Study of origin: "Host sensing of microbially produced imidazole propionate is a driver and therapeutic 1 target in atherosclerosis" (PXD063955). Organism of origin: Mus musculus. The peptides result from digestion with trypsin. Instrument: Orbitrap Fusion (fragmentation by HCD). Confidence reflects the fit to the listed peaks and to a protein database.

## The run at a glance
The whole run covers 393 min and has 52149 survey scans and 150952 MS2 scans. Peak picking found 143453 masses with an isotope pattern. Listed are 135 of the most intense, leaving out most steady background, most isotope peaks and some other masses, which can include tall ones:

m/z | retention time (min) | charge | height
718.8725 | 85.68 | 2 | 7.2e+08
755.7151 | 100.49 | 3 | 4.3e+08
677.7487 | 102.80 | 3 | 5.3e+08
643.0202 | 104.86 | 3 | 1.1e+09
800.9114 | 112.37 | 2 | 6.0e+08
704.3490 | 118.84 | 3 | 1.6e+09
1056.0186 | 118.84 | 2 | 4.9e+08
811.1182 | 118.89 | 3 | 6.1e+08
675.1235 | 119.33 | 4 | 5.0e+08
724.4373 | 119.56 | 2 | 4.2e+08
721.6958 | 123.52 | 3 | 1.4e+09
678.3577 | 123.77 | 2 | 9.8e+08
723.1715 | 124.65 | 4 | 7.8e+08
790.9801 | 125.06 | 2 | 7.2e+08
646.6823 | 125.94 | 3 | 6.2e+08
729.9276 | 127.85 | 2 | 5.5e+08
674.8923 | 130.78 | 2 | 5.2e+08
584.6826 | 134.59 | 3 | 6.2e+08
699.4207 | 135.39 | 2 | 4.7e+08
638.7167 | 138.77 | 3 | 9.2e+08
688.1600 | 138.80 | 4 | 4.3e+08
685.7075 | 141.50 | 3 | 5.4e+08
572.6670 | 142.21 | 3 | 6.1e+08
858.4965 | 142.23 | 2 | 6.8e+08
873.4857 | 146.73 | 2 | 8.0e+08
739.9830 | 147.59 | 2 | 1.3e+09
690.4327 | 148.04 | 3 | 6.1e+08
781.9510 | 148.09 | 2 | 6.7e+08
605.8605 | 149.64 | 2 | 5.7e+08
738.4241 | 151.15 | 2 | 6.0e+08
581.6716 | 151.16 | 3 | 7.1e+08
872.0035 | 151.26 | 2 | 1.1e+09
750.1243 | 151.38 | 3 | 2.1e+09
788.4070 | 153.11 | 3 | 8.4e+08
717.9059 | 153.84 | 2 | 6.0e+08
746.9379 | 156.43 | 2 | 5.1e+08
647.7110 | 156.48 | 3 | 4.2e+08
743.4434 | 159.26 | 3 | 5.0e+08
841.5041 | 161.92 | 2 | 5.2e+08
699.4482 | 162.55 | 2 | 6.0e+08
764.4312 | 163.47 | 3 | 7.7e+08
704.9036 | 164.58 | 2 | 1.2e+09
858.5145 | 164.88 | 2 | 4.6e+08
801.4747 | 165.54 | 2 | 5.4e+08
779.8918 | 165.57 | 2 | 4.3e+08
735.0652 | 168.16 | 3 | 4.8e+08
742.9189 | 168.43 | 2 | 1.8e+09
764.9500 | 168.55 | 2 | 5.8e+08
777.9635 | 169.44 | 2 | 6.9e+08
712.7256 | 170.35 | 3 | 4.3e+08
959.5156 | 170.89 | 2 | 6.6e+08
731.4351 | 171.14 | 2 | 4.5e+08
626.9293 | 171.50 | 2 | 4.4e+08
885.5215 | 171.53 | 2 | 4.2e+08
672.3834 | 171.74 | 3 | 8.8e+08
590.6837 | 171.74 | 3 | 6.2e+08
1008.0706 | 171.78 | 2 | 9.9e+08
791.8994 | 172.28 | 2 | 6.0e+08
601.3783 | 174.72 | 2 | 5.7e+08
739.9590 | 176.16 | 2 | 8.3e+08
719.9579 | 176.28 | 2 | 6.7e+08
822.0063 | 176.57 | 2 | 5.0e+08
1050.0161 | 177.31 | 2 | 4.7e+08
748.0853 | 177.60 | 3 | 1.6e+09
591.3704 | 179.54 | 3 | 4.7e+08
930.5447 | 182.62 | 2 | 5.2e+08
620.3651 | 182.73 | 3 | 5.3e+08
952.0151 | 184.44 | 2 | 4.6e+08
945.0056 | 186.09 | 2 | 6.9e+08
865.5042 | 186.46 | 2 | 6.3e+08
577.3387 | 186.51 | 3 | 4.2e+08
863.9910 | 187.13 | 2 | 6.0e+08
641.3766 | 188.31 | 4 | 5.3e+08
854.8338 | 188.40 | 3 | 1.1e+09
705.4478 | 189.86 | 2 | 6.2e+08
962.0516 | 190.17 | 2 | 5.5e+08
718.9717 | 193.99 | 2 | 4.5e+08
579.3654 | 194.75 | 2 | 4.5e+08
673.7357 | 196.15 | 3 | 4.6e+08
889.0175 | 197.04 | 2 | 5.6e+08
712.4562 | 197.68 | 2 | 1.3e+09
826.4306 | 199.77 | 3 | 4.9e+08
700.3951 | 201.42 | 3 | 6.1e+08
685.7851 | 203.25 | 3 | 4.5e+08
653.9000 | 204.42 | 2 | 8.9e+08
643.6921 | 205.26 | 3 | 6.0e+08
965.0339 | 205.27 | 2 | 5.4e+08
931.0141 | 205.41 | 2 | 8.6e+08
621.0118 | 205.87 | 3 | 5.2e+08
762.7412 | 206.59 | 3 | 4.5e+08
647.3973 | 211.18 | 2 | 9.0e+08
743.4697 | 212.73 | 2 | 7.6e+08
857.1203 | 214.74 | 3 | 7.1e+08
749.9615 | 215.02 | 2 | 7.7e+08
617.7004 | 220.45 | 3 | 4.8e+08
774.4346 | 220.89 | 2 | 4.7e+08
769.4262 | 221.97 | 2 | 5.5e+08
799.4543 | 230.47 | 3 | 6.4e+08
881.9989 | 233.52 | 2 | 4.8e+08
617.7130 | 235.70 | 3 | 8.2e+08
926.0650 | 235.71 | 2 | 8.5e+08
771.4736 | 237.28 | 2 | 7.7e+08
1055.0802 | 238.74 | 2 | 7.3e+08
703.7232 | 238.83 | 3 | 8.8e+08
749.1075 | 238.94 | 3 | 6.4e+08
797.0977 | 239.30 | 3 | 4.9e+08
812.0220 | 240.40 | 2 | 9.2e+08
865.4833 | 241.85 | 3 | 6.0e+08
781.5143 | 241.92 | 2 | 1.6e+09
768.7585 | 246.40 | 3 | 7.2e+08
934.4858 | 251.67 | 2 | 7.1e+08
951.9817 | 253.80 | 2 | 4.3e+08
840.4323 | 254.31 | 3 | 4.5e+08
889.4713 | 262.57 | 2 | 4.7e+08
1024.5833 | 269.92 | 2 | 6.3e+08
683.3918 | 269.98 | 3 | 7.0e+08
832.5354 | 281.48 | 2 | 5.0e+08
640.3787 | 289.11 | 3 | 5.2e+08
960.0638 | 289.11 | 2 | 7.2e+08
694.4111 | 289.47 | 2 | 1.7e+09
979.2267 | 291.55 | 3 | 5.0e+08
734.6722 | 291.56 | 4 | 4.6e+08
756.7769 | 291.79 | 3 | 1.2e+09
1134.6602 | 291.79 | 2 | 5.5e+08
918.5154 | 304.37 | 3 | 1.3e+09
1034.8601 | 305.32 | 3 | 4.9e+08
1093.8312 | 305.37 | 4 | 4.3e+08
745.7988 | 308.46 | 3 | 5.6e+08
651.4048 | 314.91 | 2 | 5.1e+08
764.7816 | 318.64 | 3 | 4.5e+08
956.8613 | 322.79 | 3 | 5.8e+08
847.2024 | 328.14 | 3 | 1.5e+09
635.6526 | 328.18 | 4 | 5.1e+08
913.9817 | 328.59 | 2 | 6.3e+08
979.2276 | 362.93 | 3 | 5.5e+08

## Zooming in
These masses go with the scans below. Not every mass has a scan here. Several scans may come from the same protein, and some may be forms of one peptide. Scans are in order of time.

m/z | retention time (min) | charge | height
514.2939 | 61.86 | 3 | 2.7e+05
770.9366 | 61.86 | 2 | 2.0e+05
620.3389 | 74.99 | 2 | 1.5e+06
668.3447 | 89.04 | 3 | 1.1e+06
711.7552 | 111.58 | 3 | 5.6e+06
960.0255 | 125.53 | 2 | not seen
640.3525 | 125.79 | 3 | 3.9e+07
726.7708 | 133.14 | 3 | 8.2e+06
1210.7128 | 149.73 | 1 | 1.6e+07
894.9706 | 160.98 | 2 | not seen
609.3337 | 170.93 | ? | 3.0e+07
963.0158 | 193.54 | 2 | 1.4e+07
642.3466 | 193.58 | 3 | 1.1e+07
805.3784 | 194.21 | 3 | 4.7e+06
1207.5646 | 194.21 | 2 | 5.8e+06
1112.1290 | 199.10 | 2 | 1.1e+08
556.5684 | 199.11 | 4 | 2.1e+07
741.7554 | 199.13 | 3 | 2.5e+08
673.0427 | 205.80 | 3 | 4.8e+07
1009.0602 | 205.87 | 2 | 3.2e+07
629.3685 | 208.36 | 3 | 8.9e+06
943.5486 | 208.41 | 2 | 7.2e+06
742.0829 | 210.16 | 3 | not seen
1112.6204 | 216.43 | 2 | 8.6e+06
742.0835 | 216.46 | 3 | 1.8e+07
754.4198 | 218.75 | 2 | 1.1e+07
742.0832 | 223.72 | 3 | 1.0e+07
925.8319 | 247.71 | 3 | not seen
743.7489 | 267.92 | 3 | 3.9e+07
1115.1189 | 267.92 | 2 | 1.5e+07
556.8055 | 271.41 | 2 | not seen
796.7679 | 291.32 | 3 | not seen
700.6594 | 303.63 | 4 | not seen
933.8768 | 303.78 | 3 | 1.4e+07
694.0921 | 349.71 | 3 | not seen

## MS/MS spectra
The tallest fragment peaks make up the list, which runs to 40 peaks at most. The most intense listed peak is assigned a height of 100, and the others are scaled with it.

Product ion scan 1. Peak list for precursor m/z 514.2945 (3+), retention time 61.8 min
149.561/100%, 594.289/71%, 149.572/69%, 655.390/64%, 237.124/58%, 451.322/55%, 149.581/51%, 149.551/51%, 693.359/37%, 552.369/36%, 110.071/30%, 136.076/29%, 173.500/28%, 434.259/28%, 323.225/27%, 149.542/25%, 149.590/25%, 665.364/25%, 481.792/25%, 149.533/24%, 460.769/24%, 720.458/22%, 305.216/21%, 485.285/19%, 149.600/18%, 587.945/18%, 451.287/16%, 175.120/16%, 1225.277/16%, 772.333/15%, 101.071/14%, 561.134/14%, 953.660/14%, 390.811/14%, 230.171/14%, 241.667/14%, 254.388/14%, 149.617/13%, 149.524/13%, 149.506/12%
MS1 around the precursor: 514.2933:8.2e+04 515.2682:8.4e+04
Possible peptides:
1. (+304.21)-EC(+57.02)VQPATK(+304.21): probable, 90%
Fragment matches: 101.071 (Imm-Q); 305.216 (tag ion); 434.259 (b1); 451.322 (y1); 552.369 (y2); 594.289 (b2); 665.364 (a3); 693.359 (b3); 720.458 (y4)

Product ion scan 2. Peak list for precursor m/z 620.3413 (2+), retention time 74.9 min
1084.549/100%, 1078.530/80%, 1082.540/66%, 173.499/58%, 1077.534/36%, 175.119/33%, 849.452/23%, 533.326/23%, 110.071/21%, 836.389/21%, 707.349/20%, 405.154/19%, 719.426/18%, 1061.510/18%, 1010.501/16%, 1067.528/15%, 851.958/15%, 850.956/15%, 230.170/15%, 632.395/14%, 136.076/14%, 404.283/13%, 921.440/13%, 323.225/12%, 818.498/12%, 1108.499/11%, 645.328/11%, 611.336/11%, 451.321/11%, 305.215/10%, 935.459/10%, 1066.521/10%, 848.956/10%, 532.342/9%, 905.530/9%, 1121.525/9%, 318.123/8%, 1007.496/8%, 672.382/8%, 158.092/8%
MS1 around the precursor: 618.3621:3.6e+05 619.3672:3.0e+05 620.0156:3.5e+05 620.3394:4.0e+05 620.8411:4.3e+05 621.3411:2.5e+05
Possible peptides:
1. (+304.21)-VEVSVSC(+57.02)R: secure, 99%
Fragment matches: 158.092 (y1-NH3); 175.119 (y1); 305.215 (tag ion); 318.123 (y2-NH3); 404.283 (b1); 405.154 (y3-NH3); 533.326 (b2); 611.336 (p-H2O 2+); 632.395 (b3); 707.349 (y6); 719.426 (b4); 818.498 (b5); 836.389 (y7); 905.530 (b6)

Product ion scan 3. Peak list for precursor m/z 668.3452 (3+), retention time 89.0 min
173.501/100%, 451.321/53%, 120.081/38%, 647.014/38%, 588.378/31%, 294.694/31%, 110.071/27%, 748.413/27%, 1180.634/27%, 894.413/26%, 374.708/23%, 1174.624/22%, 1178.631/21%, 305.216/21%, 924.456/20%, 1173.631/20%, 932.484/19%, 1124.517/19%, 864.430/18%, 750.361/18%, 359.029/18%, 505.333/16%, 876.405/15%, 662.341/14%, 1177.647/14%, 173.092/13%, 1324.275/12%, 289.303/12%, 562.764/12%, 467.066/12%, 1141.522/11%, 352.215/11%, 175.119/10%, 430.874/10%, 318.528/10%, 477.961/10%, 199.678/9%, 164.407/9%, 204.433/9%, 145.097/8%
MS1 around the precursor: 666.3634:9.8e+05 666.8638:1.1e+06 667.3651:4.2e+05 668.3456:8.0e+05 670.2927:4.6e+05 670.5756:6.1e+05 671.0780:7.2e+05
Possible peptides:
1. (+304.21)-SNEDGSFTIC(+57.02)HK(+304.21): probable, 90%
Fragment matches: 110.071 (Imm-H); 120.081 (Imm-F); 294.694 (y2 2+); 305.216 (tag ion); 374.708 (y3 2+); 451.321 (y1); 588.378 (y2); 662.341 (p-H2O 3+); 748.413 (y3); 750.361 (b4); 876.405 (b6-H2O); 894.413 (b6); 1124.517 (b8-H2O); 1178.631 (y7-H2O)

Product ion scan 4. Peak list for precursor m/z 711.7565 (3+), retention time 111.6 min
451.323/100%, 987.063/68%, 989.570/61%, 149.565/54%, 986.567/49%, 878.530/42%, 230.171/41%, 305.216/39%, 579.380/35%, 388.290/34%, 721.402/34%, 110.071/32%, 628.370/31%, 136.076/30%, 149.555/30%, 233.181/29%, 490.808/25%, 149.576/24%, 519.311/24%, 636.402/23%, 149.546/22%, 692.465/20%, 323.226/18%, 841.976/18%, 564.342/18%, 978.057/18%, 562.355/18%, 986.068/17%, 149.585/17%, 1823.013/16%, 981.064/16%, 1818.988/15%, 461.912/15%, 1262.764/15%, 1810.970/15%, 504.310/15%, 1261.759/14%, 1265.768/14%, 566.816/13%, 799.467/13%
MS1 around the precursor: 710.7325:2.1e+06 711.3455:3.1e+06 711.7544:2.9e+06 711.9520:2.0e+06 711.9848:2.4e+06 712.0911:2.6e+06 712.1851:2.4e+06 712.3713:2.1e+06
Possible peptides:
1. (+304.21)-K(+304.21)NEFQGELQK(+304.21): secure, 99%
Fragment matches: 305.216 (tag ion); 451.323 (y1); 490.808 (b3 2+); 562.355 (y2-NH3); 564.342 (b4 2+); 579.380 (y2); 628.370 (b5 2+); 692.465 (y3); 721.402 (b7 2+); 841.976 (b9 2+); 878.530 (y5); 989.570 (y6-NH3)

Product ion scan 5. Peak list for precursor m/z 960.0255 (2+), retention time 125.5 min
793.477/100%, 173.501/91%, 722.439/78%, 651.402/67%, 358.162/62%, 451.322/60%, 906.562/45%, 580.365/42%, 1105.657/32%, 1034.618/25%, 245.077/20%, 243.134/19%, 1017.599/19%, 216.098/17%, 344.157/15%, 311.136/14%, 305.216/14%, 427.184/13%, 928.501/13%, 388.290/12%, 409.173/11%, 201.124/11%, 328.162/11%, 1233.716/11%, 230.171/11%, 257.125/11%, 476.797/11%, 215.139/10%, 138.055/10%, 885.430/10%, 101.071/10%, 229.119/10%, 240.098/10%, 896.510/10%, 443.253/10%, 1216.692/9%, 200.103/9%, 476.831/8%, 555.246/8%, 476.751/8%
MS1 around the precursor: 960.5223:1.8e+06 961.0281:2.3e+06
Possible peptides:
1. IEDLSQQAQLAAAEK(+304.21): secure, 99%
Fragment matches: 101.071 (Imm-Q); 200.103 (int QA); 201.124 (int LS); 215.139 (a2); 216.098 (int SQ); 229.119 (int DL); 243.134 (b2); 245.077 (int ED); 257.125 (int QQ); 305.216 (tag ion); 328.162 (int QQA); 344.157 (int SQQ); 358.162 (b3); 451.322 (y1); 580.365 (y2); 651.402 (y3); 722.439 (y4); 793.477 (y5); 885.430 (b8); 906.562 (y6); 1017.599 (y7-NH3); 1034.618 (y7); 1105.657 (y8); 1216.692 (y9-NH3); 1233.716 (y9)

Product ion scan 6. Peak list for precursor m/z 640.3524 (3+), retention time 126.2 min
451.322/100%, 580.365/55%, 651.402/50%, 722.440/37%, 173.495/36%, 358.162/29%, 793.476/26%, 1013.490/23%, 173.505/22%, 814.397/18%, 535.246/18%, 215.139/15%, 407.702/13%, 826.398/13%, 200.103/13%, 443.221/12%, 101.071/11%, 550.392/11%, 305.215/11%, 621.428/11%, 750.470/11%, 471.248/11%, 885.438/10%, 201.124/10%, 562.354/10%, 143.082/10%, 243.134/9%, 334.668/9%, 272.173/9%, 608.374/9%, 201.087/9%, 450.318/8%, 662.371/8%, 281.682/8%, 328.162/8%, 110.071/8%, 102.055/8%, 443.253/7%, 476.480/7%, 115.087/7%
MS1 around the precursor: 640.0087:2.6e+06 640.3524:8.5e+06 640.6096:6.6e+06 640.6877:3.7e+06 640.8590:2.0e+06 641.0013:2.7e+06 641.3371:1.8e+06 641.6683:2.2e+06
The same neutral mass as scan 5, at another charge. Recurring here: that scan's b2, b3, b8, y1, y2, y3, y4 and y5.
Possible peptides:
1. IEDLSQQAQLAAAEK(+304.21): secure, 99%
Fragment matches: 101.071 (Imm-Q); 102.055 (Imm-E); 115.087 (int AA-CO); 143.082 (int AA); 200.103 (int QA); 201.087 (int AE); 201.124 (int LS); 215.139 (a2); 243.134 (b2); 281.682 (y2-H2O 2+); 305.215 (tag ion); 328.162 (int QQA); 358.162 (b3); 443.253 (a4); 451.322 (y1); 471.248 (b4); 562.354 (y2-H2O); 580.365 (y2); 651.402 (y3); 722.440 (y4); 793.476 (y5); 814.397 (b7); 885.438 (b8); 1013.490 (b9)

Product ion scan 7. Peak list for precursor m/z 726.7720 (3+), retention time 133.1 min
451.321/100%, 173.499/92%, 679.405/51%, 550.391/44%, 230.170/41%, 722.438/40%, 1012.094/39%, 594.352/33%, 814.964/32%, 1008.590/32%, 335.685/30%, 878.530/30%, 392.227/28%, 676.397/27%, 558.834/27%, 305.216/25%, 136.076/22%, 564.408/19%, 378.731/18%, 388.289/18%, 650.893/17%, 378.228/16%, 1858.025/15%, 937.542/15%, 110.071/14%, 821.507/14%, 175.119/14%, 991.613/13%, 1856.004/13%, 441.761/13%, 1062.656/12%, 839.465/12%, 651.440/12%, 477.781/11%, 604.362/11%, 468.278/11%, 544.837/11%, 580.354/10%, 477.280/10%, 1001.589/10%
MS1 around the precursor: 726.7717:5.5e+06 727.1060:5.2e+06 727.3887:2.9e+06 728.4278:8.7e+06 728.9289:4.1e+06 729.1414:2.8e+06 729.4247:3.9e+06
Possible peptides:
1. (+304.21)-YK(+304.21)SEALGVGDVK(+304.21): secure, 99%
Fragment matches: 136.076 (Imm-Y); 305.216 (tag ion); 451.321 (y1); 468.278 (b1); 550.391 (y2); 558.834 (b4 2+); 594.352 (b5 2+); 650.893 (b6 2+); 679.405 (b7 2+); 722.438 (y4); 814.964 (b10 2+); 821.507 (y5); 878.530 (y6); 991.613 (y7); 1062.656 (y8)

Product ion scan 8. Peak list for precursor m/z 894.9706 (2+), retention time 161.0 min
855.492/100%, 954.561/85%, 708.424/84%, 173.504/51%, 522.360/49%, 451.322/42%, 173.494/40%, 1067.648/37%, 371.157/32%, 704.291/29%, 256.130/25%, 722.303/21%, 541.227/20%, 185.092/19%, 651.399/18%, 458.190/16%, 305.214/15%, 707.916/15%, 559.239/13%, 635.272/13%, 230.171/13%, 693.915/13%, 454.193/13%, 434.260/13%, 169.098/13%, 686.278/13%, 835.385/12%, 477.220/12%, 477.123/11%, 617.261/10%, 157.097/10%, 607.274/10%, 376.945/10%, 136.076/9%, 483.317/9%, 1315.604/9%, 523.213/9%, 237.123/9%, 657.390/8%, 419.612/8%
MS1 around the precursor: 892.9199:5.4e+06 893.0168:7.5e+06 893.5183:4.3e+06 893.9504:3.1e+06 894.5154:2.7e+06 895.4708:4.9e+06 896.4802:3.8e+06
Possible peptides:
1. SPASDTYIVFGEAK(+304.21): secure, 99%
Fragment matches: 136.076 (Imm-Y); 157.097 (a2); 169.098 (int PA); 185.092 (b2); 256.130 (b3); 305.214 (tag ion); 371.157 (int PASD); 451.322 (y1); 458.190 (b5); 522.360 (y2); 541.227 (b6-H2O); 559.239 (b6); 635.272 (int PASDTY); 651.399 (y3); 704.291 (b7-H2O); 708.424 (y4); 722.303 (b7); 835.385 (b8); 855.492 (y5); 954.561 (y6); 1067.648 (y7)

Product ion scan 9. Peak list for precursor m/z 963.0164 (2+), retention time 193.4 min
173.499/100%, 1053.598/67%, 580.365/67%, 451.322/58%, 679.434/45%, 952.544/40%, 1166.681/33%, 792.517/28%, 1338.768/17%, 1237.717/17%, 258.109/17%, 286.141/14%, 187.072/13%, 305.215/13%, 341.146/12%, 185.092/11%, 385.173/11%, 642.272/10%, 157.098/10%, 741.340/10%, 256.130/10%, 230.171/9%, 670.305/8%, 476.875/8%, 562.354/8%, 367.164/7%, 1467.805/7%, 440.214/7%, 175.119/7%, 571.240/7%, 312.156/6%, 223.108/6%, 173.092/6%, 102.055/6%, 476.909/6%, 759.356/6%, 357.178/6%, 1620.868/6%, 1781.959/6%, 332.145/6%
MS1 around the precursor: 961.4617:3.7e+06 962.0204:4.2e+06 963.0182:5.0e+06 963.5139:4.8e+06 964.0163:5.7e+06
Possible peptides:
1. VGEATETALTC(+57.02)LVEK(+304.21): secure, 99%
Fragment matches: 102.055 (Imm-E); 157.098 (b2); 173.092 (int AT); 187.072 (int GE); 258.109 (int GEA); 286.141 (b3); 305.215 (tag ion); 332.145 (int TET); 357.178 (b4); 440.214 (b5-H2O); 451.322 (y1); 562.354 (y2-H2O); 580.365 (y2); 670.305 (b7-H2O); 679.434 (y3); 741.340 (b8-H2O); 759.356 (b8); 792.517 (y4); 952.544 (y5); 1053.598 (y6); 1166.681 (y7); 1237.717 (y8); 1338.768 (y9); 1467.805 (y10)

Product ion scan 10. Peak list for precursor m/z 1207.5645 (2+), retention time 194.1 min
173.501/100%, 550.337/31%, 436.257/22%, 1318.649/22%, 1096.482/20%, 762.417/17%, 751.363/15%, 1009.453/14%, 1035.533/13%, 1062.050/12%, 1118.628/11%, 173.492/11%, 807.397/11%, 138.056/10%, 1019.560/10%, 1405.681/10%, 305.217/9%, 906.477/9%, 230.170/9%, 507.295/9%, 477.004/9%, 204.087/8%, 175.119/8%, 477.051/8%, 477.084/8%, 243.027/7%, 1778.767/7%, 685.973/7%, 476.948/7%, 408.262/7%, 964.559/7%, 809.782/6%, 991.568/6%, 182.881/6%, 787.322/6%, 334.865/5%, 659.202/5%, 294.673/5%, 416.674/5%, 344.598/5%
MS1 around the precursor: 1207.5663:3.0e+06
Possible peptides:
1. (+304.21)-MAEDEESPGELC(+57.02)PDVLYR: secure, 99%
Fragment matches: 175.119 (y1); 305.217 (tag ion); 408.262 (a1); 436.257 (b1); 507.295 (b2); 550.337 (y4); 751.363 (b4); 762.417 (y6); 1009.453 (b6); 1035.533 (y8); 1096.482 (b7); 1318.649 (y11); 1405.681 (y12)

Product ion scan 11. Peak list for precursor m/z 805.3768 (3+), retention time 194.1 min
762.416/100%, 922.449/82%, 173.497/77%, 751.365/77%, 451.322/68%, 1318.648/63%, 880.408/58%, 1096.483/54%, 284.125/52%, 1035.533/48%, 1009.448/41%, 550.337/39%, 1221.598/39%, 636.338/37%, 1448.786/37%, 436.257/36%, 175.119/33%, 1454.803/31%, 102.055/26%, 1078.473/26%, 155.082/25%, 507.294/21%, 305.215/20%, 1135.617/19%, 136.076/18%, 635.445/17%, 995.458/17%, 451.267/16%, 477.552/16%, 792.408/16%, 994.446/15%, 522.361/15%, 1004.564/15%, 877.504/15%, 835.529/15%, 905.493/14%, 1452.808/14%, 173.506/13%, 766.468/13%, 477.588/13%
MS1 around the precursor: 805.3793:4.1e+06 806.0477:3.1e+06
Same neutral mass as scan 10, in a different charge state and at about the same time. Recurring here: scan 10's b4, b6, b7, y1, y4, y6, y8 and y11.
Possible peptides:
1. (+304.21)-MAEDEESPGELC(+57.02)PDVLYR: secure, 99%
Fragment matches: 102.055 (Imm-E); 136.076 (Imm-Y); 155.082 (int PG); 175.119 (y1); 284.125 (int PGE); 305.215 (tag ion); 436.257 (b1); 451.267 (y3); 507.294 (b2); 550.337 (y4); 636.338 (b3); 751.365 (b4); 762.416 (y6); 880.408 (b5); 922.449 (y7); 1009.448 (b6); 1035.533 (y8); 1078.473 (b7-H2O); 1096.483 (b7); 1221.598 (y10); 1318.648 (y11)
Likely interfering peptide: (+304.21)-EVSDGIVAPGYEEEALK(+304.21) (3+, m/z 805.44): 451.322 (y1); 635.445 (y3); 792.408 (b5); 905.493 (b6); 1004.564 (b7)

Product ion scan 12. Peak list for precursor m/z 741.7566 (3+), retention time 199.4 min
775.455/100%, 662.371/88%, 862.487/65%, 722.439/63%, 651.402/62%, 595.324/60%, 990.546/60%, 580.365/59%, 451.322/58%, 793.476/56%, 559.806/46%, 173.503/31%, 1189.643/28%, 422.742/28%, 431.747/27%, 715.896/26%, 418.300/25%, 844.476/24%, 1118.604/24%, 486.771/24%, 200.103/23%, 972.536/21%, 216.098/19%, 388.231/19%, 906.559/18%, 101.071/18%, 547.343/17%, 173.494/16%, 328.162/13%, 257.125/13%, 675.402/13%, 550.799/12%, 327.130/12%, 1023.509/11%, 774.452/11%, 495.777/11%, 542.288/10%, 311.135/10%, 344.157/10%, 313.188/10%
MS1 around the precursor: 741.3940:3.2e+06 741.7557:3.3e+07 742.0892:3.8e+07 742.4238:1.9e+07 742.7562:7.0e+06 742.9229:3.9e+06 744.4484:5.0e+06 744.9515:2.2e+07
Relative to scan 5, this peptide measures about 304.21 Da heavier. Recurring here: that scan's y1, y2, y3, y4, y5 and y6. Shifted by that mass: that scan's b2 to 547.343, b3 to 662.371, b8 to 1189.643.
Possible peptides:
1. (+304.21)-IEDLSQQAQLAAAEK(+304.21): secure, 99%
Fragment matches: 101.071 (Imm-Q); 200.103 (int QA); 216.098 (int SQ); 257.125 (int QQ); 313.188 (int AQL); 328.162 (int QQA); 344.157 (int SQQ); 418.300 (b1); 451.322 (y1); 547.343 (b2); 580.365 (y2); 651.402 (y3); 662.371 (b3); 715.896 (y11-H2O 2+); 722.439 (y4); 775.455 (b4); 793.476 (y5); 844.476 (b5-H2O); 862.487 (b5); 906.559 (y6); 972.536 (b6-H2O); 990.546 (b6); 1118.604 (b7); 1189.643 (b8)

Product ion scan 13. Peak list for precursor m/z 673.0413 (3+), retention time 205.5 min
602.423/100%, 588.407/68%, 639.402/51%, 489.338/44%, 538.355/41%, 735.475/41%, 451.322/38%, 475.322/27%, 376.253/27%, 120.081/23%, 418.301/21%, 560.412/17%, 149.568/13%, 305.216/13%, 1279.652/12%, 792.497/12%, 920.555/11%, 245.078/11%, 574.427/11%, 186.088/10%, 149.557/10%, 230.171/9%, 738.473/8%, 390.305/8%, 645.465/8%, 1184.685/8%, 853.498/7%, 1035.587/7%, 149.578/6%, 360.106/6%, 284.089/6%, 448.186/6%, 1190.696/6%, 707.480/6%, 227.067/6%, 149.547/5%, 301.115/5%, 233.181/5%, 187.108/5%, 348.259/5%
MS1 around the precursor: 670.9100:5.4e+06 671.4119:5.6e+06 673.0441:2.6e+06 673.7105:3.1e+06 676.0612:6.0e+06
Possible peptides:
1. (+304.21)-IGIFGQDEDVTSK(+304.21): secure, 99%
Fragment matches: 120.081 (Imm-F); 186.088 (int GQ); 227.067 (int DE-H2O); 245.078 (int DE); 301.115 (int GQD); 305.216 (tag ion); 360.106 (int DED); 390.305 (a1); 418.301 (b1); 448.186 (int FGQD); 451.322 (y1); 475.322 (b2); 538.355 (y2); 560.412 (a3); 588.407 (b3); 639.402 (y3); 707.480 (a4); 735.475 (b4); 738.473 (y4); 792.497 (b5); 853.498 (y5); 920.555 (b6); 1035.587 (b7); 1279.652 (b9)

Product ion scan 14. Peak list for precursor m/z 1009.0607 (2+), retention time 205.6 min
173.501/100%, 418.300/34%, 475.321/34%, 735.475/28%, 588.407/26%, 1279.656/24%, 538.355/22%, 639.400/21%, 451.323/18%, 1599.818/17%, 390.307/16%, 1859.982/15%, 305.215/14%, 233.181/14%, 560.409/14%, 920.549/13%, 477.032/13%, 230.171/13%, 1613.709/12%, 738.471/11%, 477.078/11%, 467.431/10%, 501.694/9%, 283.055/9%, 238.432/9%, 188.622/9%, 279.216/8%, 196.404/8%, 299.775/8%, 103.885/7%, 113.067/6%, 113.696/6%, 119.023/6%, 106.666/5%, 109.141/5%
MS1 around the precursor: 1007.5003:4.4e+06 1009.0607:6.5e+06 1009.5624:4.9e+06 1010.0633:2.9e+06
Same neutral mass as scan 13, at another charge and at about the same time. Shared peaks include that scan's b3, b4, b6, b9, y1, y2, y3 and y4.
Possible peptides:
1. (+304.21)-IGIFGQDEDVTSK(+304.21): secure, 99%
Fragment matches: 305.215 (tag ion); 390.307 (a1); 418.300 (b1); 451.323 (y1); 475.321 (b2); 538.355 (y2); 560.409 (a3); 588.407 (b3); 639.400 (y3); 735.475 (b4); 738.471 (y4); 920.549 (b6); 1279.656 (b9); 1599.818 (y12)

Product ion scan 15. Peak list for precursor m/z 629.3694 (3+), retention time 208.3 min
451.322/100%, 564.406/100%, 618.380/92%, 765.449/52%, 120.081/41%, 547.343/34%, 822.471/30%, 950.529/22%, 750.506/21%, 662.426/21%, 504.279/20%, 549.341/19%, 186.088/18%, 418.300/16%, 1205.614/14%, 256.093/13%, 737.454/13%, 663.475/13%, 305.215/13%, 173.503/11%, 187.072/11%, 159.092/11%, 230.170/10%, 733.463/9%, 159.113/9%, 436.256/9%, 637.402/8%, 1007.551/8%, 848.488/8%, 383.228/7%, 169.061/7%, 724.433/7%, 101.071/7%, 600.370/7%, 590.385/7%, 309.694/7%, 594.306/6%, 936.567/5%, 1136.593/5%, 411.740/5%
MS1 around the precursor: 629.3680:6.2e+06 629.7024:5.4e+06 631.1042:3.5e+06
Possible peptides:
1. (+304.21)-LEAFGQGESVLK(+304.21): secure, 99%
Fragment matches: 101.071 (Imm-Q); 120.081 (Imm-F); 169.061 (int GE-H2O); 186.088 (int GQ); 187.072 (int GE); 305.215 (tag ion); 418.300 (b1); 451.322 (y1); 547.343 (b2); 564.406 (y2); 590.385 (a3); 600.370 (b3-H2O); 618.380 (b3); 663.475 (y3); 737.454 (a4); 750.506 (y4); 765.449 (b4); 822.471 (b5); 936.567 (y6); 950.529 (b6); 1007.551 (b7); 1136.593 (b8); 1205.614 (b9-H2O)

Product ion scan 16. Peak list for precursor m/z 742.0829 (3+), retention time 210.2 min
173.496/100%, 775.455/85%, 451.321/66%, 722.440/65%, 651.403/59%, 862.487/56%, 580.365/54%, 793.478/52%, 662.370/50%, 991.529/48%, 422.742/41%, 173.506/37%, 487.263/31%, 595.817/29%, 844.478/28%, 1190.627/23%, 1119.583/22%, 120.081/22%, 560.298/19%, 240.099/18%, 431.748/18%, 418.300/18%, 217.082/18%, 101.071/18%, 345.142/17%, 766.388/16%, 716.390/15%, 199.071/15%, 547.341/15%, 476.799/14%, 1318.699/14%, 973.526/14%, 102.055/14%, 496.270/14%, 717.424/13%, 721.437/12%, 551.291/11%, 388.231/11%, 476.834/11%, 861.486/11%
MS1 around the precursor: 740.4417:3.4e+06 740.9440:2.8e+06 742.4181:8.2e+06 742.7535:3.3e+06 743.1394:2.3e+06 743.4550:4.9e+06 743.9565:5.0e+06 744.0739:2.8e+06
Relative to scan 12, the neutral mass is about 0.98 Da heavier. Recurring here: that scan's b3, b4, b5, y1, y2, y3, y4 and y5. Shifted by that mass: that scan's b6 to 991.529, b7 to 1119.583, b8 to 1190.627.
Possible peptides:
1. (+304.21)-IEDLSQ(+0.98)QAQLAAAEK(+304.21): secure, 99%
Fragment matches: 101.071 (Imm-Q); 102.055 (Imm-E); 199.071 (int SQ(+0.98)-H2O); 217.082 (int SQ(+0.98)); 345.142 (int SQ(+0.98)Q); 418.300 (b1); 451.321 (y1); 547.341 (b2); 580.365 (y2); 651.403 (y3); 662.370 (b3); 716.390 (y11-H2O 2+); 722.440 (y4); 775.455 (b4); 793.478 (y5); 844.478 (b5-H2O); 862.487 (b5); 973.526 (b6-H2O); 991.529 (b6); 1119.583 (b7); 1190.627 (b8)

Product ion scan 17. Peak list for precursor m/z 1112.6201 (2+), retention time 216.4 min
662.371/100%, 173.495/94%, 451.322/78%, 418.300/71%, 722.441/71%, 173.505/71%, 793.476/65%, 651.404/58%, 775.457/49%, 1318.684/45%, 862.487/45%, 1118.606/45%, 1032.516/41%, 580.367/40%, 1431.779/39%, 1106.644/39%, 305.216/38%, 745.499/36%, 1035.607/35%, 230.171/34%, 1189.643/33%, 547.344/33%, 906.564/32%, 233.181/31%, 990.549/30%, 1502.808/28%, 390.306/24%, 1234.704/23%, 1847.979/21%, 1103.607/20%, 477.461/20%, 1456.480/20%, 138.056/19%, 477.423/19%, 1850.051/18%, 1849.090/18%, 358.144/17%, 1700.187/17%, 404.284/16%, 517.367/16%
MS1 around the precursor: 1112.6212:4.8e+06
The same neutral mass as scan 16, in a different charge state, but 6 min later. A modification may sit on another residue here, which would move the fragments between the two sites. Shared peaks include scan 16's b3, b4, b5, y1, y2, y3, y4 and y5.
Possible peptides:
1. (+304.21)-IEDLSQQAQ(+0.98)LAAAEK(+304.21): secure, 99%
Fragment matches: 305.216 (tag ion); 390.306 (a1); 418.300 (b1); 451.322 (y1); 547.344 (b2); 580.367 (y2); 651.404 (y3); 662.371 (b3); 722.441 (y4); 775.457 (b4); 793.476 (y5); 862.487 (b5); 906.564 (y6); 990.549 (b6); 1035.607 (y7); 1106.644 (y8); 1118.606 (b7); 1189.643 (b8); 1234.704 (y9); 1318.684 (b9); 1431.779 (b10); 1502.808 (b11)

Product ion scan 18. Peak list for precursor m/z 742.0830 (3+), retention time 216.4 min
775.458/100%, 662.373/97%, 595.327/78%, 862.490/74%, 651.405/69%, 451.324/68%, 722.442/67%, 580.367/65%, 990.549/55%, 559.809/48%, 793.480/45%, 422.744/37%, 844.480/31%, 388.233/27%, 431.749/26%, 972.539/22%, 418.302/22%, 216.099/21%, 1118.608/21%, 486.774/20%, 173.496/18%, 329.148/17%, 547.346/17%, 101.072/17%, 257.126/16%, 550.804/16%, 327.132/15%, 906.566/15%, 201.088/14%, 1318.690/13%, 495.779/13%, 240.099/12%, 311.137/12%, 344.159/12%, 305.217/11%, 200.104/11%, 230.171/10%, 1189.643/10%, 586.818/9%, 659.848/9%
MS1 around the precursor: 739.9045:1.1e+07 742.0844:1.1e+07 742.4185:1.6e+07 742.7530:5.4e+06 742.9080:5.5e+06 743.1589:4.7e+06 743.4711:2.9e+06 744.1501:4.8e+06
Same precursor as scan 16, but 6 min later. A modification may sit on another residue here, which would move the fragments between the two sites. The peaks in common include scan 16's b3, b4, b5, y1, y2, y3, y4 and y5.
Possible peptides:
1. (+304.21)-IEDLSQQAQ(+0.98)LAAAEK(+304.21): secure, 99%
Fragment matches: 101.072 (Imm-Q); 200.104 (int QA); 201.088 (int AQ(+0.98)); 216.099 (int SQ); 257.126 (int QQ); 305.217 (tag ion); 329.148 (int QAQ(+0.98)); 344.159 (int SQQ); 418.302 (b1); 451.324 (y1); 547.346 (b2); 580.367 (y2); 651.405 (y3); 662.373 (b3); 722.442 (y4); 775.458 (b4); 793.480 (y5); 844.480 (b5-H2O); 862.490 (b5); 906.566 (y6); 972.539 (b6-H2O); 990.549 (b6); 1118.608 (b7); 1189.643 (b8); 1318.690 (b9)

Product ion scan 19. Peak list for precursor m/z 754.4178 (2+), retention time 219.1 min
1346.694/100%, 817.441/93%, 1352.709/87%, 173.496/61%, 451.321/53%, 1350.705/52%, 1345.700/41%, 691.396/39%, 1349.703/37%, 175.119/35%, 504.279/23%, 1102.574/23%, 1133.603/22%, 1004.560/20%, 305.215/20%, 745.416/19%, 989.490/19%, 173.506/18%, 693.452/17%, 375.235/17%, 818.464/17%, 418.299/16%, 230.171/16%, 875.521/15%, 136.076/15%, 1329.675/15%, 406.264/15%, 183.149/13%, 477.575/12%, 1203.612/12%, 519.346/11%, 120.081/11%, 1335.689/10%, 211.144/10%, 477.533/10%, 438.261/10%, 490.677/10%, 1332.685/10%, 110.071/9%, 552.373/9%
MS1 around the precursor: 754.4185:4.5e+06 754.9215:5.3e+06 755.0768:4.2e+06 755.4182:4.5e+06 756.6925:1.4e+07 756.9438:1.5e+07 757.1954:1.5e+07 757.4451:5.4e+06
Possible peptides:
1. (+304.21)-TLGDLAEELSR: secure, 99%
Fragment matches: 175.119 (y1); 305.215 (tag ion); 375.235 (y3); 406.264 (b1); 504.279 (y4); 519.346 (b2); 691.396 (b4); 745.416 (p-H2O 2+); 817.441 (y7); 875.521 (b6); 989.490 (y9); 1004.560 (b7); 1102.574 (y10); 1133.603 (b8)

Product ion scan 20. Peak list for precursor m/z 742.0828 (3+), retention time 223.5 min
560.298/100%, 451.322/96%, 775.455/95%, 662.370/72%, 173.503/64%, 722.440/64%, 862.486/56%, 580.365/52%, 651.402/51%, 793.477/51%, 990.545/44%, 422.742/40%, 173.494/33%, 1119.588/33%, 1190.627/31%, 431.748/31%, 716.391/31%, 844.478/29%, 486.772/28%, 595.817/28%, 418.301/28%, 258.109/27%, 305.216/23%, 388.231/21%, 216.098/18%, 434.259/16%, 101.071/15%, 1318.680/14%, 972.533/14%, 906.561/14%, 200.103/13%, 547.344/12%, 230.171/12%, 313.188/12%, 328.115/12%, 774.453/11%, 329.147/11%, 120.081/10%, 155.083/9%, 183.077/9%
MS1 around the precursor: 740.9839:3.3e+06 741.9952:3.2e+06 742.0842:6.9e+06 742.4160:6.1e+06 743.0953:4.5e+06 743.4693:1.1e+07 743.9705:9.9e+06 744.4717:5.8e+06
The same precursor as scan 16, but 13 min later. A modification may sit on another residue here, which would move the fragments between the two sites. Shared peaks include that scan's b5, b7, b8, y1, y2, y3, y4 and y5.
Possible peptides:
1. (+304.21)-IEDLSQQ(+0.98)AQLAAAEK(+304.21): secure, 99%
Fragment matches: 101.071 (Imm-Q); 200.103 (int AQ); 216.098 (int SQ); 258.109 (int QQ(+0.98)); 305.216 (tag ion); 313.188 (int AQL); 329.147 (int QQ(+0.98)A); 418.301 (b1); 451.322 (y1); 547.344 (b2); 580.365 (y2); 651.402 (y3); 662.370 (b3); 716.391 (y11-H2O 2+); 722.440 (y4); 775.455 (b4); 793.477 (y5); 844.478 (b5-H2O); 862.486 (b5); 906.561 (y6); 972.533 (b6-H2O); 990.545 (b6); 1119.588 (b7); 1190.627 (b8); 1318.680 (b9)

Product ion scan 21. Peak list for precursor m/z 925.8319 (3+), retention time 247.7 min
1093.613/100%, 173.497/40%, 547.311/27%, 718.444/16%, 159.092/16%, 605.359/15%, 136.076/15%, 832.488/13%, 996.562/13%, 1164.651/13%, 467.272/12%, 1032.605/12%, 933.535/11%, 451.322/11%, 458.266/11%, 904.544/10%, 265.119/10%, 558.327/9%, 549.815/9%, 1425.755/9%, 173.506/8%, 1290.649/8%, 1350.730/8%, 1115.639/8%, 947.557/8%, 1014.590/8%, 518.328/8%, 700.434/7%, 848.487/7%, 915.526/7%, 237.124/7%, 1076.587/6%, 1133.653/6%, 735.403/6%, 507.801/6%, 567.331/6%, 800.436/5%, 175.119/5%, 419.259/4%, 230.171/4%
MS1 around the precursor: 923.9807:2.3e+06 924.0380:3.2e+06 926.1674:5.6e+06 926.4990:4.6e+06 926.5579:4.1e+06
Possible peptides:
1. (+304.21)-NVSINTVTYEWAPPVQNQALAR: secure, 99%
Fragment matches: 136.076 (Imm-Y); 159.092 (Imm-W); 175.119 (y1); 237.124 (int TY-CO); 265.119 (int TY); 419.259 (b1); 518.328 (b2); 547.311 (y10 2+); 605.359 (b3); 700.434 (b4-H2O); 718.444 (b4); 800.436 (y7); 832.488 (b5); 915.526 (b6-H2O); 933.535 (b6); 996.562 (y9); 1014.590 (b7-H2O); 1032.605 (b7); 1076.587 (y10-NH3); 1093.613 (y10); 1115.639 (b8-H2O); 1133.653 (b8); 1164.651 (y11); 1350.730 (y12); 1425.755 (b10)

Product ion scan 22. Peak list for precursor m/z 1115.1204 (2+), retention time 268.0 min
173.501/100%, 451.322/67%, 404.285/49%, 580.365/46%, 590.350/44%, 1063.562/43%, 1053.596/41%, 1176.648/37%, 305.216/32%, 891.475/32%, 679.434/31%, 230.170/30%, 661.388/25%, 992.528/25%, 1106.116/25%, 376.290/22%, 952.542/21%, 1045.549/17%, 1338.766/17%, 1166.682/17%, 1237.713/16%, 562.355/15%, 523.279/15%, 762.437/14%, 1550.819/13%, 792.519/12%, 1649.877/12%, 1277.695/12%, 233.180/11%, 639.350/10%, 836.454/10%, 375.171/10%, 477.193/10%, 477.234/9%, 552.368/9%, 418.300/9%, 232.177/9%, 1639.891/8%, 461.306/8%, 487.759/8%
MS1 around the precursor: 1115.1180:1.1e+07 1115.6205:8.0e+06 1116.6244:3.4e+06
Compared with scan 9, this peptide measures about 304.21 Da heavier. Recurring here: that scan's y2, y3, y4, y5, y6, y7, y8 and y9. Shifted by that mass: that scan's b2 to 461.306, b3 to 590.350, b4 to 661.388, b8 to 1063.562.
Possible peptides:
1. (+304.21)-VGEATETALTC(+57.02)LVEK(+304.21): secure, 99%
Fragment matches: 305.216 (tag ion); 375.171 (int LTC(+57.02)); 376.290 (a1); 404.285 (b1); 451.322 (y1); 461.306 (b2); 562.355 (a3); 580.365 (y2); 590.350 (b3); 661.388 (b4); 679.434 (y3); 762.437 (b5); 792.519 (y4); 891.475 (b6); 952.542 (y5); 992.528 (b7); 1045.549 (b8-H2O); 1053.596 (y6); 1063.562 (b8); 1106.116 (p-H2O 2+); 1166.682 (y7); 1176.648 (b9); 1237.713 (y8); 1277.695 (b10); 1338.766 (y9); 1550.819 (b12); 1639.891 (y12); 1649.877 (b13)

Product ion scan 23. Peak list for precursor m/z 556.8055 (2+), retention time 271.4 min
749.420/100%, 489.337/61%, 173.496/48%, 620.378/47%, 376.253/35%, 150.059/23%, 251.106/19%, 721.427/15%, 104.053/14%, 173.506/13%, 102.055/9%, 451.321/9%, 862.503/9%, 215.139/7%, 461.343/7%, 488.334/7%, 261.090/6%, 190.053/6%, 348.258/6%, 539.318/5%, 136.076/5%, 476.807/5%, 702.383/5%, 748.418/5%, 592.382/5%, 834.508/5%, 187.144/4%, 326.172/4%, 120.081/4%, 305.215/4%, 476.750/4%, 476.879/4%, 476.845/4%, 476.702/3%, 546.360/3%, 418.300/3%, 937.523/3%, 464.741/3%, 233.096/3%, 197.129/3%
Possible peptides:
1. (+304.21)-AIMELTM: secure, 99%
Fragment matches: 102.055 (Imm-E); 104.053 (Imm-M); 150.059 (y1); 187.144 (int LT-CO); 197.129 (int LT-H2O); 215.139 (int LT); 233.096 (y2-H2O); 251.106 (y2); 261.090 (int ME); 305.215 (tag ion); 348.258 (a1); 376.253 (b1); 461.343 (a2); 489.337 (b2); 592.382 (a3); 620.378 (b3); 721.427 (a4); 749.420 (b4); 834.508 (a5); 862.503 (b5)

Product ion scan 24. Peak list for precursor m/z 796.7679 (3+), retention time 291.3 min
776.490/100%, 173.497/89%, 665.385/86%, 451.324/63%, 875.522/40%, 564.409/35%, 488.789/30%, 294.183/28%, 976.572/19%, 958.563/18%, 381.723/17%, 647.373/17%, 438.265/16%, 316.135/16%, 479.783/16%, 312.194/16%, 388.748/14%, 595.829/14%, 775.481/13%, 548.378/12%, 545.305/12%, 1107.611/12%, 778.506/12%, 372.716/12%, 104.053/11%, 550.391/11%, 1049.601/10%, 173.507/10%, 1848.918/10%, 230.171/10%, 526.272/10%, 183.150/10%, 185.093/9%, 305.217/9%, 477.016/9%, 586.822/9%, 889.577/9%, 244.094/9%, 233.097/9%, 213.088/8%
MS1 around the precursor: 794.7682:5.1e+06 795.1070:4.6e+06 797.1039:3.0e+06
Possible peptides:
1. (+304.21)-STATPLTMTMC(+57.02)LPDLK(+304.21): secure, 99%
Fragment matches: 104.053 (Imm-M); 185.093 (int PD-CO); 213.088 (int PD); 233.097 (int TM); 294.183 (int TPL-H2O); 305.217 (tag ion); 312.194 (int TPL); 388.748 (y4 2+); 451.324 (y1); 564.409 (y2); 647.373 (b4-H2O); 665.385 (b4); 776.490 (y4); 875.522 (b6); 889.577 (y5); 958.563 (b7-H2O); 976.572 (b7); 1049.601 (y6); 1107.611 (b8)

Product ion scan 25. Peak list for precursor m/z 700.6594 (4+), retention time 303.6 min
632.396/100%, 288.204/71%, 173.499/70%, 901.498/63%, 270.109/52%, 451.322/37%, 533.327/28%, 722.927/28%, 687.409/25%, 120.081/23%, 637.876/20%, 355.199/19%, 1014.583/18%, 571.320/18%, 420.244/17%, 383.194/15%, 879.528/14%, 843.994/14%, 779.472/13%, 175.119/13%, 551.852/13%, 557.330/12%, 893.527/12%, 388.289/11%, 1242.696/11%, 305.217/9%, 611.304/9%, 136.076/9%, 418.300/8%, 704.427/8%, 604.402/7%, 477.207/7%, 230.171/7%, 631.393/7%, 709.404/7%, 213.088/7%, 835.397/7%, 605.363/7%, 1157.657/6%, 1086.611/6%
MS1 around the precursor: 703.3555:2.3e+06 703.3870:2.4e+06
Possible peptides:
1. (+304.21)-DIVPGDIVEIAVGDK(+304.21)VPADIR: secure, 99%
Fragment matches: 175.119 (y1); 270.109 (int PGD); 288.204 (y2); 305.217 (tag ion); 383.194 (int PGDI); 420.244 (b1); 533.327 (b2); 551.852 (y7 2+); 571.320 (y5); 604.402 (a3); 605.363 (int GDK(+304.21)); 611.304 (int PGDIVE); 632.396 (b3); 637.876 (y9 2+); 687.409 (y10 2+); 704.427 (int VGDK(+304.21)); 722.927 (y11 2+); 779.472 (y12 2+); 843.994 (y13 2+); 893.527 (y14 2+); 901.498 (b6); 1014.583 (b7); 1242.696 (b9)

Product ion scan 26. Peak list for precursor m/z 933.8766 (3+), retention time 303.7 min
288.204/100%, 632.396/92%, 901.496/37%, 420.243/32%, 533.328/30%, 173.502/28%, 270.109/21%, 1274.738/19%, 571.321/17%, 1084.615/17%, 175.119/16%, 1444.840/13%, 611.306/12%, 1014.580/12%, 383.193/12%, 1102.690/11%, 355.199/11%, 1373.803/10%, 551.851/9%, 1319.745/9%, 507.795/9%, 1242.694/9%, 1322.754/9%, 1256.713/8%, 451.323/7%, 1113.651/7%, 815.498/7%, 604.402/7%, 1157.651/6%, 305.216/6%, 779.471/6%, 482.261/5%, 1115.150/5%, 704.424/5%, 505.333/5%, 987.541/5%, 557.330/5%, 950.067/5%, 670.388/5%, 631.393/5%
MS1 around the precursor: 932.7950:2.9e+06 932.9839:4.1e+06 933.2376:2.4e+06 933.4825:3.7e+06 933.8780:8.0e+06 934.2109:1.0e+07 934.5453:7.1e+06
Same neutral mass as scan 25, at another charge and at about the same time. Shared peaks include that scan's b6, b7, b9, y1, y2, y5, y7 2+ and y12 2+.
Possible peptides:
1. (+304.21)-DIVPGDIVEIAVGDK(+304.21)VPADIR: secure, 99%
Fragment matches: 175.119 (y1); 270.109 (int PGD); 288.204 (y2); 305.216 (tag ion); 383.193 (int PGDI); 420.243 (b1); 482.261 (int PGDIV); 505.333 (a2); 533.328 (b2); 551.851 (y7 2+); 571.321 (y5); 604.402 (a3); 611.306 (int PGDIVE); 632.396 (b3); 670.388 (y6); 704.424 (int VGDK(+304.21)); 779.471 (y12 2+); 901.496 (b6); 950.067 (y15 2+); 1014.580 (b7); 1084.615 (y18 2+); 1102.690 (y7); 1113.651 (b8); 1115.150 (b16 2+); 1242.694 (b9); 1256.713 (b19 2+); 1274.738 (y9); 1373.803 (y10); 1444.840 (y11)

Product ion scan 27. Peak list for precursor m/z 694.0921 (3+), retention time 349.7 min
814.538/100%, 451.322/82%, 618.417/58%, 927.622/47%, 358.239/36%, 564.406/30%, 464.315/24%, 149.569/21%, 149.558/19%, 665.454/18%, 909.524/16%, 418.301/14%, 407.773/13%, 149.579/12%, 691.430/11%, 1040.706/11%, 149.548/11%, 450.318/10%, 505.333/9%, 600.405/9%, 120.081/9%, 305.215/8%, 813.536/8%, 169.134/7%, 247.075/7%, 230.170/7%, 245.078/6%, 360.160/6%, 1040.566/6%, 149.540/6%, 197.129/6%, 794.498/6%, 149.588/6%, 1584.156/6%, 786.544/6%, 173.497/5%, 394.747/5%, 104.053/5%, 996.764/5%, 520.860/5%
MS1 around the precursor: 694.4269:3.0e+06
Possible peptides:
1. (+304.21)-ISLPVILMDETLK(+304.21): secure, 99%
Fragment matches: 104.053 (Imm-M); 169.134 (int PV-CO); 197.129 (int PV); 245.078 (int DE); 247.075 (int MD); 305.215 (tag ion); 360.160 (int LMD); 418.301 (b1); 451.322 (y1); 505.333 (b2); 564.406 (y2); 600.405 (b3-H2O); 618.417 (b3); 665.454 (y3); 786.544 (a5); 794.498 (y4); 814.538 (b5); 909.524 (y5); 927.622 (b6); 1040.566 (y6); 1040.706 (b7)

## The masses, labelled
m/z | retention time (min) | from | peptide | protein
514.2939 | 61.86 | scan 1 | (+304.21)-EC(+57.02)VQPATK(+304.21) | Atp2a2
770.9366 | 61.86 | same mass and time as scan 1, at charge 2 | (+304.21)-EC(+57.02)VQPATK(+304.21) | Atp2a2
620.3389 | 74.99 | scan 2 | (+304.21)-VEVSVSC(+57.02)R | Cpne8
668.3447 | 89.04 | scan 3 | (+304.21)-SNEDGSFTIC(+57.02)HK(+304.21) | Cpne8
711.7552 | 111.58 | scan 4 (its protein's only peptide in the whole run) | (+304.21)-K(+304.21)NEFQGELQK(+304.21) | Golm1 (rests on one peptide)
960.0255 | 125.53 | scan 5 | IEDLSQQAQLAAAEK(+304.21) | Naca
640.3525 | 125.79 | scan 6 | IEDLSQQAQLAAAEK(+304.21) | Naca
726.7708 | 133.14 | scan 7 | (+304.21)-YK(+304.21)SEALGVGDVK(+304.21) | Tes
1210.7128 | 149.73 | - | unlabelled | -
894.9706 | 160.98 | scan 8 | SPASDTYIVFGEAK(+304.21) | Naca
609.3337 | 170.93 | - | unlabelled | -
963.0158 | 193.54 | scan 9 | VGEATETALTC(+57.02)LVEK(+304.21) | Atp2a2 (or a close relative)
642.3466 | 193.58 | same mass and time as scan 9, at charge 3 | VGEATETALTC(+57.02)LVEK(+304.21) | Atp2a2 (or a close relative)
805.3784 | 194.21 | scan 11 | (+304.21)-MAEDEESPGELC(+57.02)PDVLYR | Msto1
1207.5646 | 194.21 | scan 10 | (+304.21)-MAEDEESPGELC(+57.02)PDVLYR | Msto1
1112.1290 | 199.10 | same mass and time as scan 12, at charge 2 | (+304.21)-IEDLSQQAQLAAAEK(+304.21) | Naca
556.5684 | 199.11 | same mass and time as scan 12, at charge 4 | (+304.21)-IEDLSQQAQLAAAEK(+304.21) | Naca
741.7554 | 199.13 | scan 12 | (+304.21)-IEDLSQQAQLAAAEK(+304.21) | Naca
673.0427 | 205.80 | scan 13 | (+304.21)-IGIFGQDEDVTSK(+304.21) | Atp2a2
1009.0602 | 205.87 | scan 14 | (+304.21)-IGIFGQDEDVTSK(+304.21) | Atp2a2
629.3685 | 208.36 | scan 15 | (+304.21)-LEAFGQGESVLK(+304.21) | Msto1
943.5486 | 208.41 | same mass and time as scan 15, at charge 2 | (+304.21)-LEAFGQGESVLK(+304.21) | Msto1
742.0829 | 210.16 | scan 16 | (+304.21)-IEDLSQ(+0.98)QAQLAAAEK(+304.21) | Naca
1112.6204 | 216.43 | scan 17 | (+304.21)-IEDLSQQAQ(+0.98)LAAAEK(+304.21) | Naca
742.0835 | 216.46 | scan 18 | (+304.21)-IEDLSQQAQ(+0.98)LAAAEK(+304.21) | Naca
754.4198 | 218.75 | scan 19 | (+304.21)-TLGDLAEELSR | Msto1
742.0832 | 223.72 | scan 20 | (+304.21)-IEDLSQQ(+0.98)AQLAAAEK(+304.21) | Naca
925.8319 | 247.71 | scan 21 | (+304.21)-NVSINTVTYEWAPPVQNQALAR | Tes
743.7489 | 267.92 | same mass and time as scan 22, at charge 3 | (+304.21)-VGEATETALTC(+57.02)LVEK(+304.21) | Atp2a2 (or a close relative)
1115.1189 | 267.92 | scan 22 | (+304.21)-VGEATETALTC(+57.02)LVEK(+304.21) | Atp2a2 (or a close relative)
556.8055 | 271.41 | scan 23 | (+304.21)-AIMELTM | Naca (or a close relative)
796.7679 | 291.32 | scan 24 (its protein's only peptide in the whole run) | (+304.21)-STATPLTMTMC(+57.02)LPDLK(+304.21) | Pofut1 (rests on one peptide)
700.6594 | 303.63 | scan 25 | (+304.21)-DIVPGDIVEIAVGDK(+304.21)VPADIR | Atp2a2
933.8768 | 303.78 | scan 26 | (+304.21)-DIVPGDIVEIAVGDK(+304.21)VPADIR | Atp2a2
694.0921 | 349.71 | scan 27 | (+304.21)-ISLPVILMDETLK(+304.21) | Atp2a2

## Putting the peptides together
- Scans 1, 9, 13, 14, 22, 25, 26 and 27: 5 peptides of Sarcoplasmic/endoplasmic reticulum calcium ATPase 2 (Atp2a2, O55143). These scans cover residues 144-164, 437-451, 638-650, 972-984 and 997-1004 of its 1044 residues. 1 of the peptides could also come from a close relative.
- Scans 2 and 3: 2 peptides of Copine-8 (Cpne8, Q9DC53). These scans cover residues 39-46 and 200-211 of its 577 residues.
- Scans 5, 6, 8, 12, 16, 17, 18, 20 and 23: 3 peptides of Nascent polypeptide-associated complex subunit alpha (Naca, Q60817). These scans cover residues 114-142 and 209-215 of its 215 residues. 1 of the peptides could also come from a close relative.
- Scans 7 and 21: 2 peptides of Testin (Tes, P47226). These scans cover residues 108-129 and 187-198 of its 423 residues.
- Scans 10, 11, 15 and 19: 3 peptides of Protein misato homolog 1 (Msto1, Q2YDW2). These scans cover residues 35-52, 178-189 and 505-515 of its 556 residues.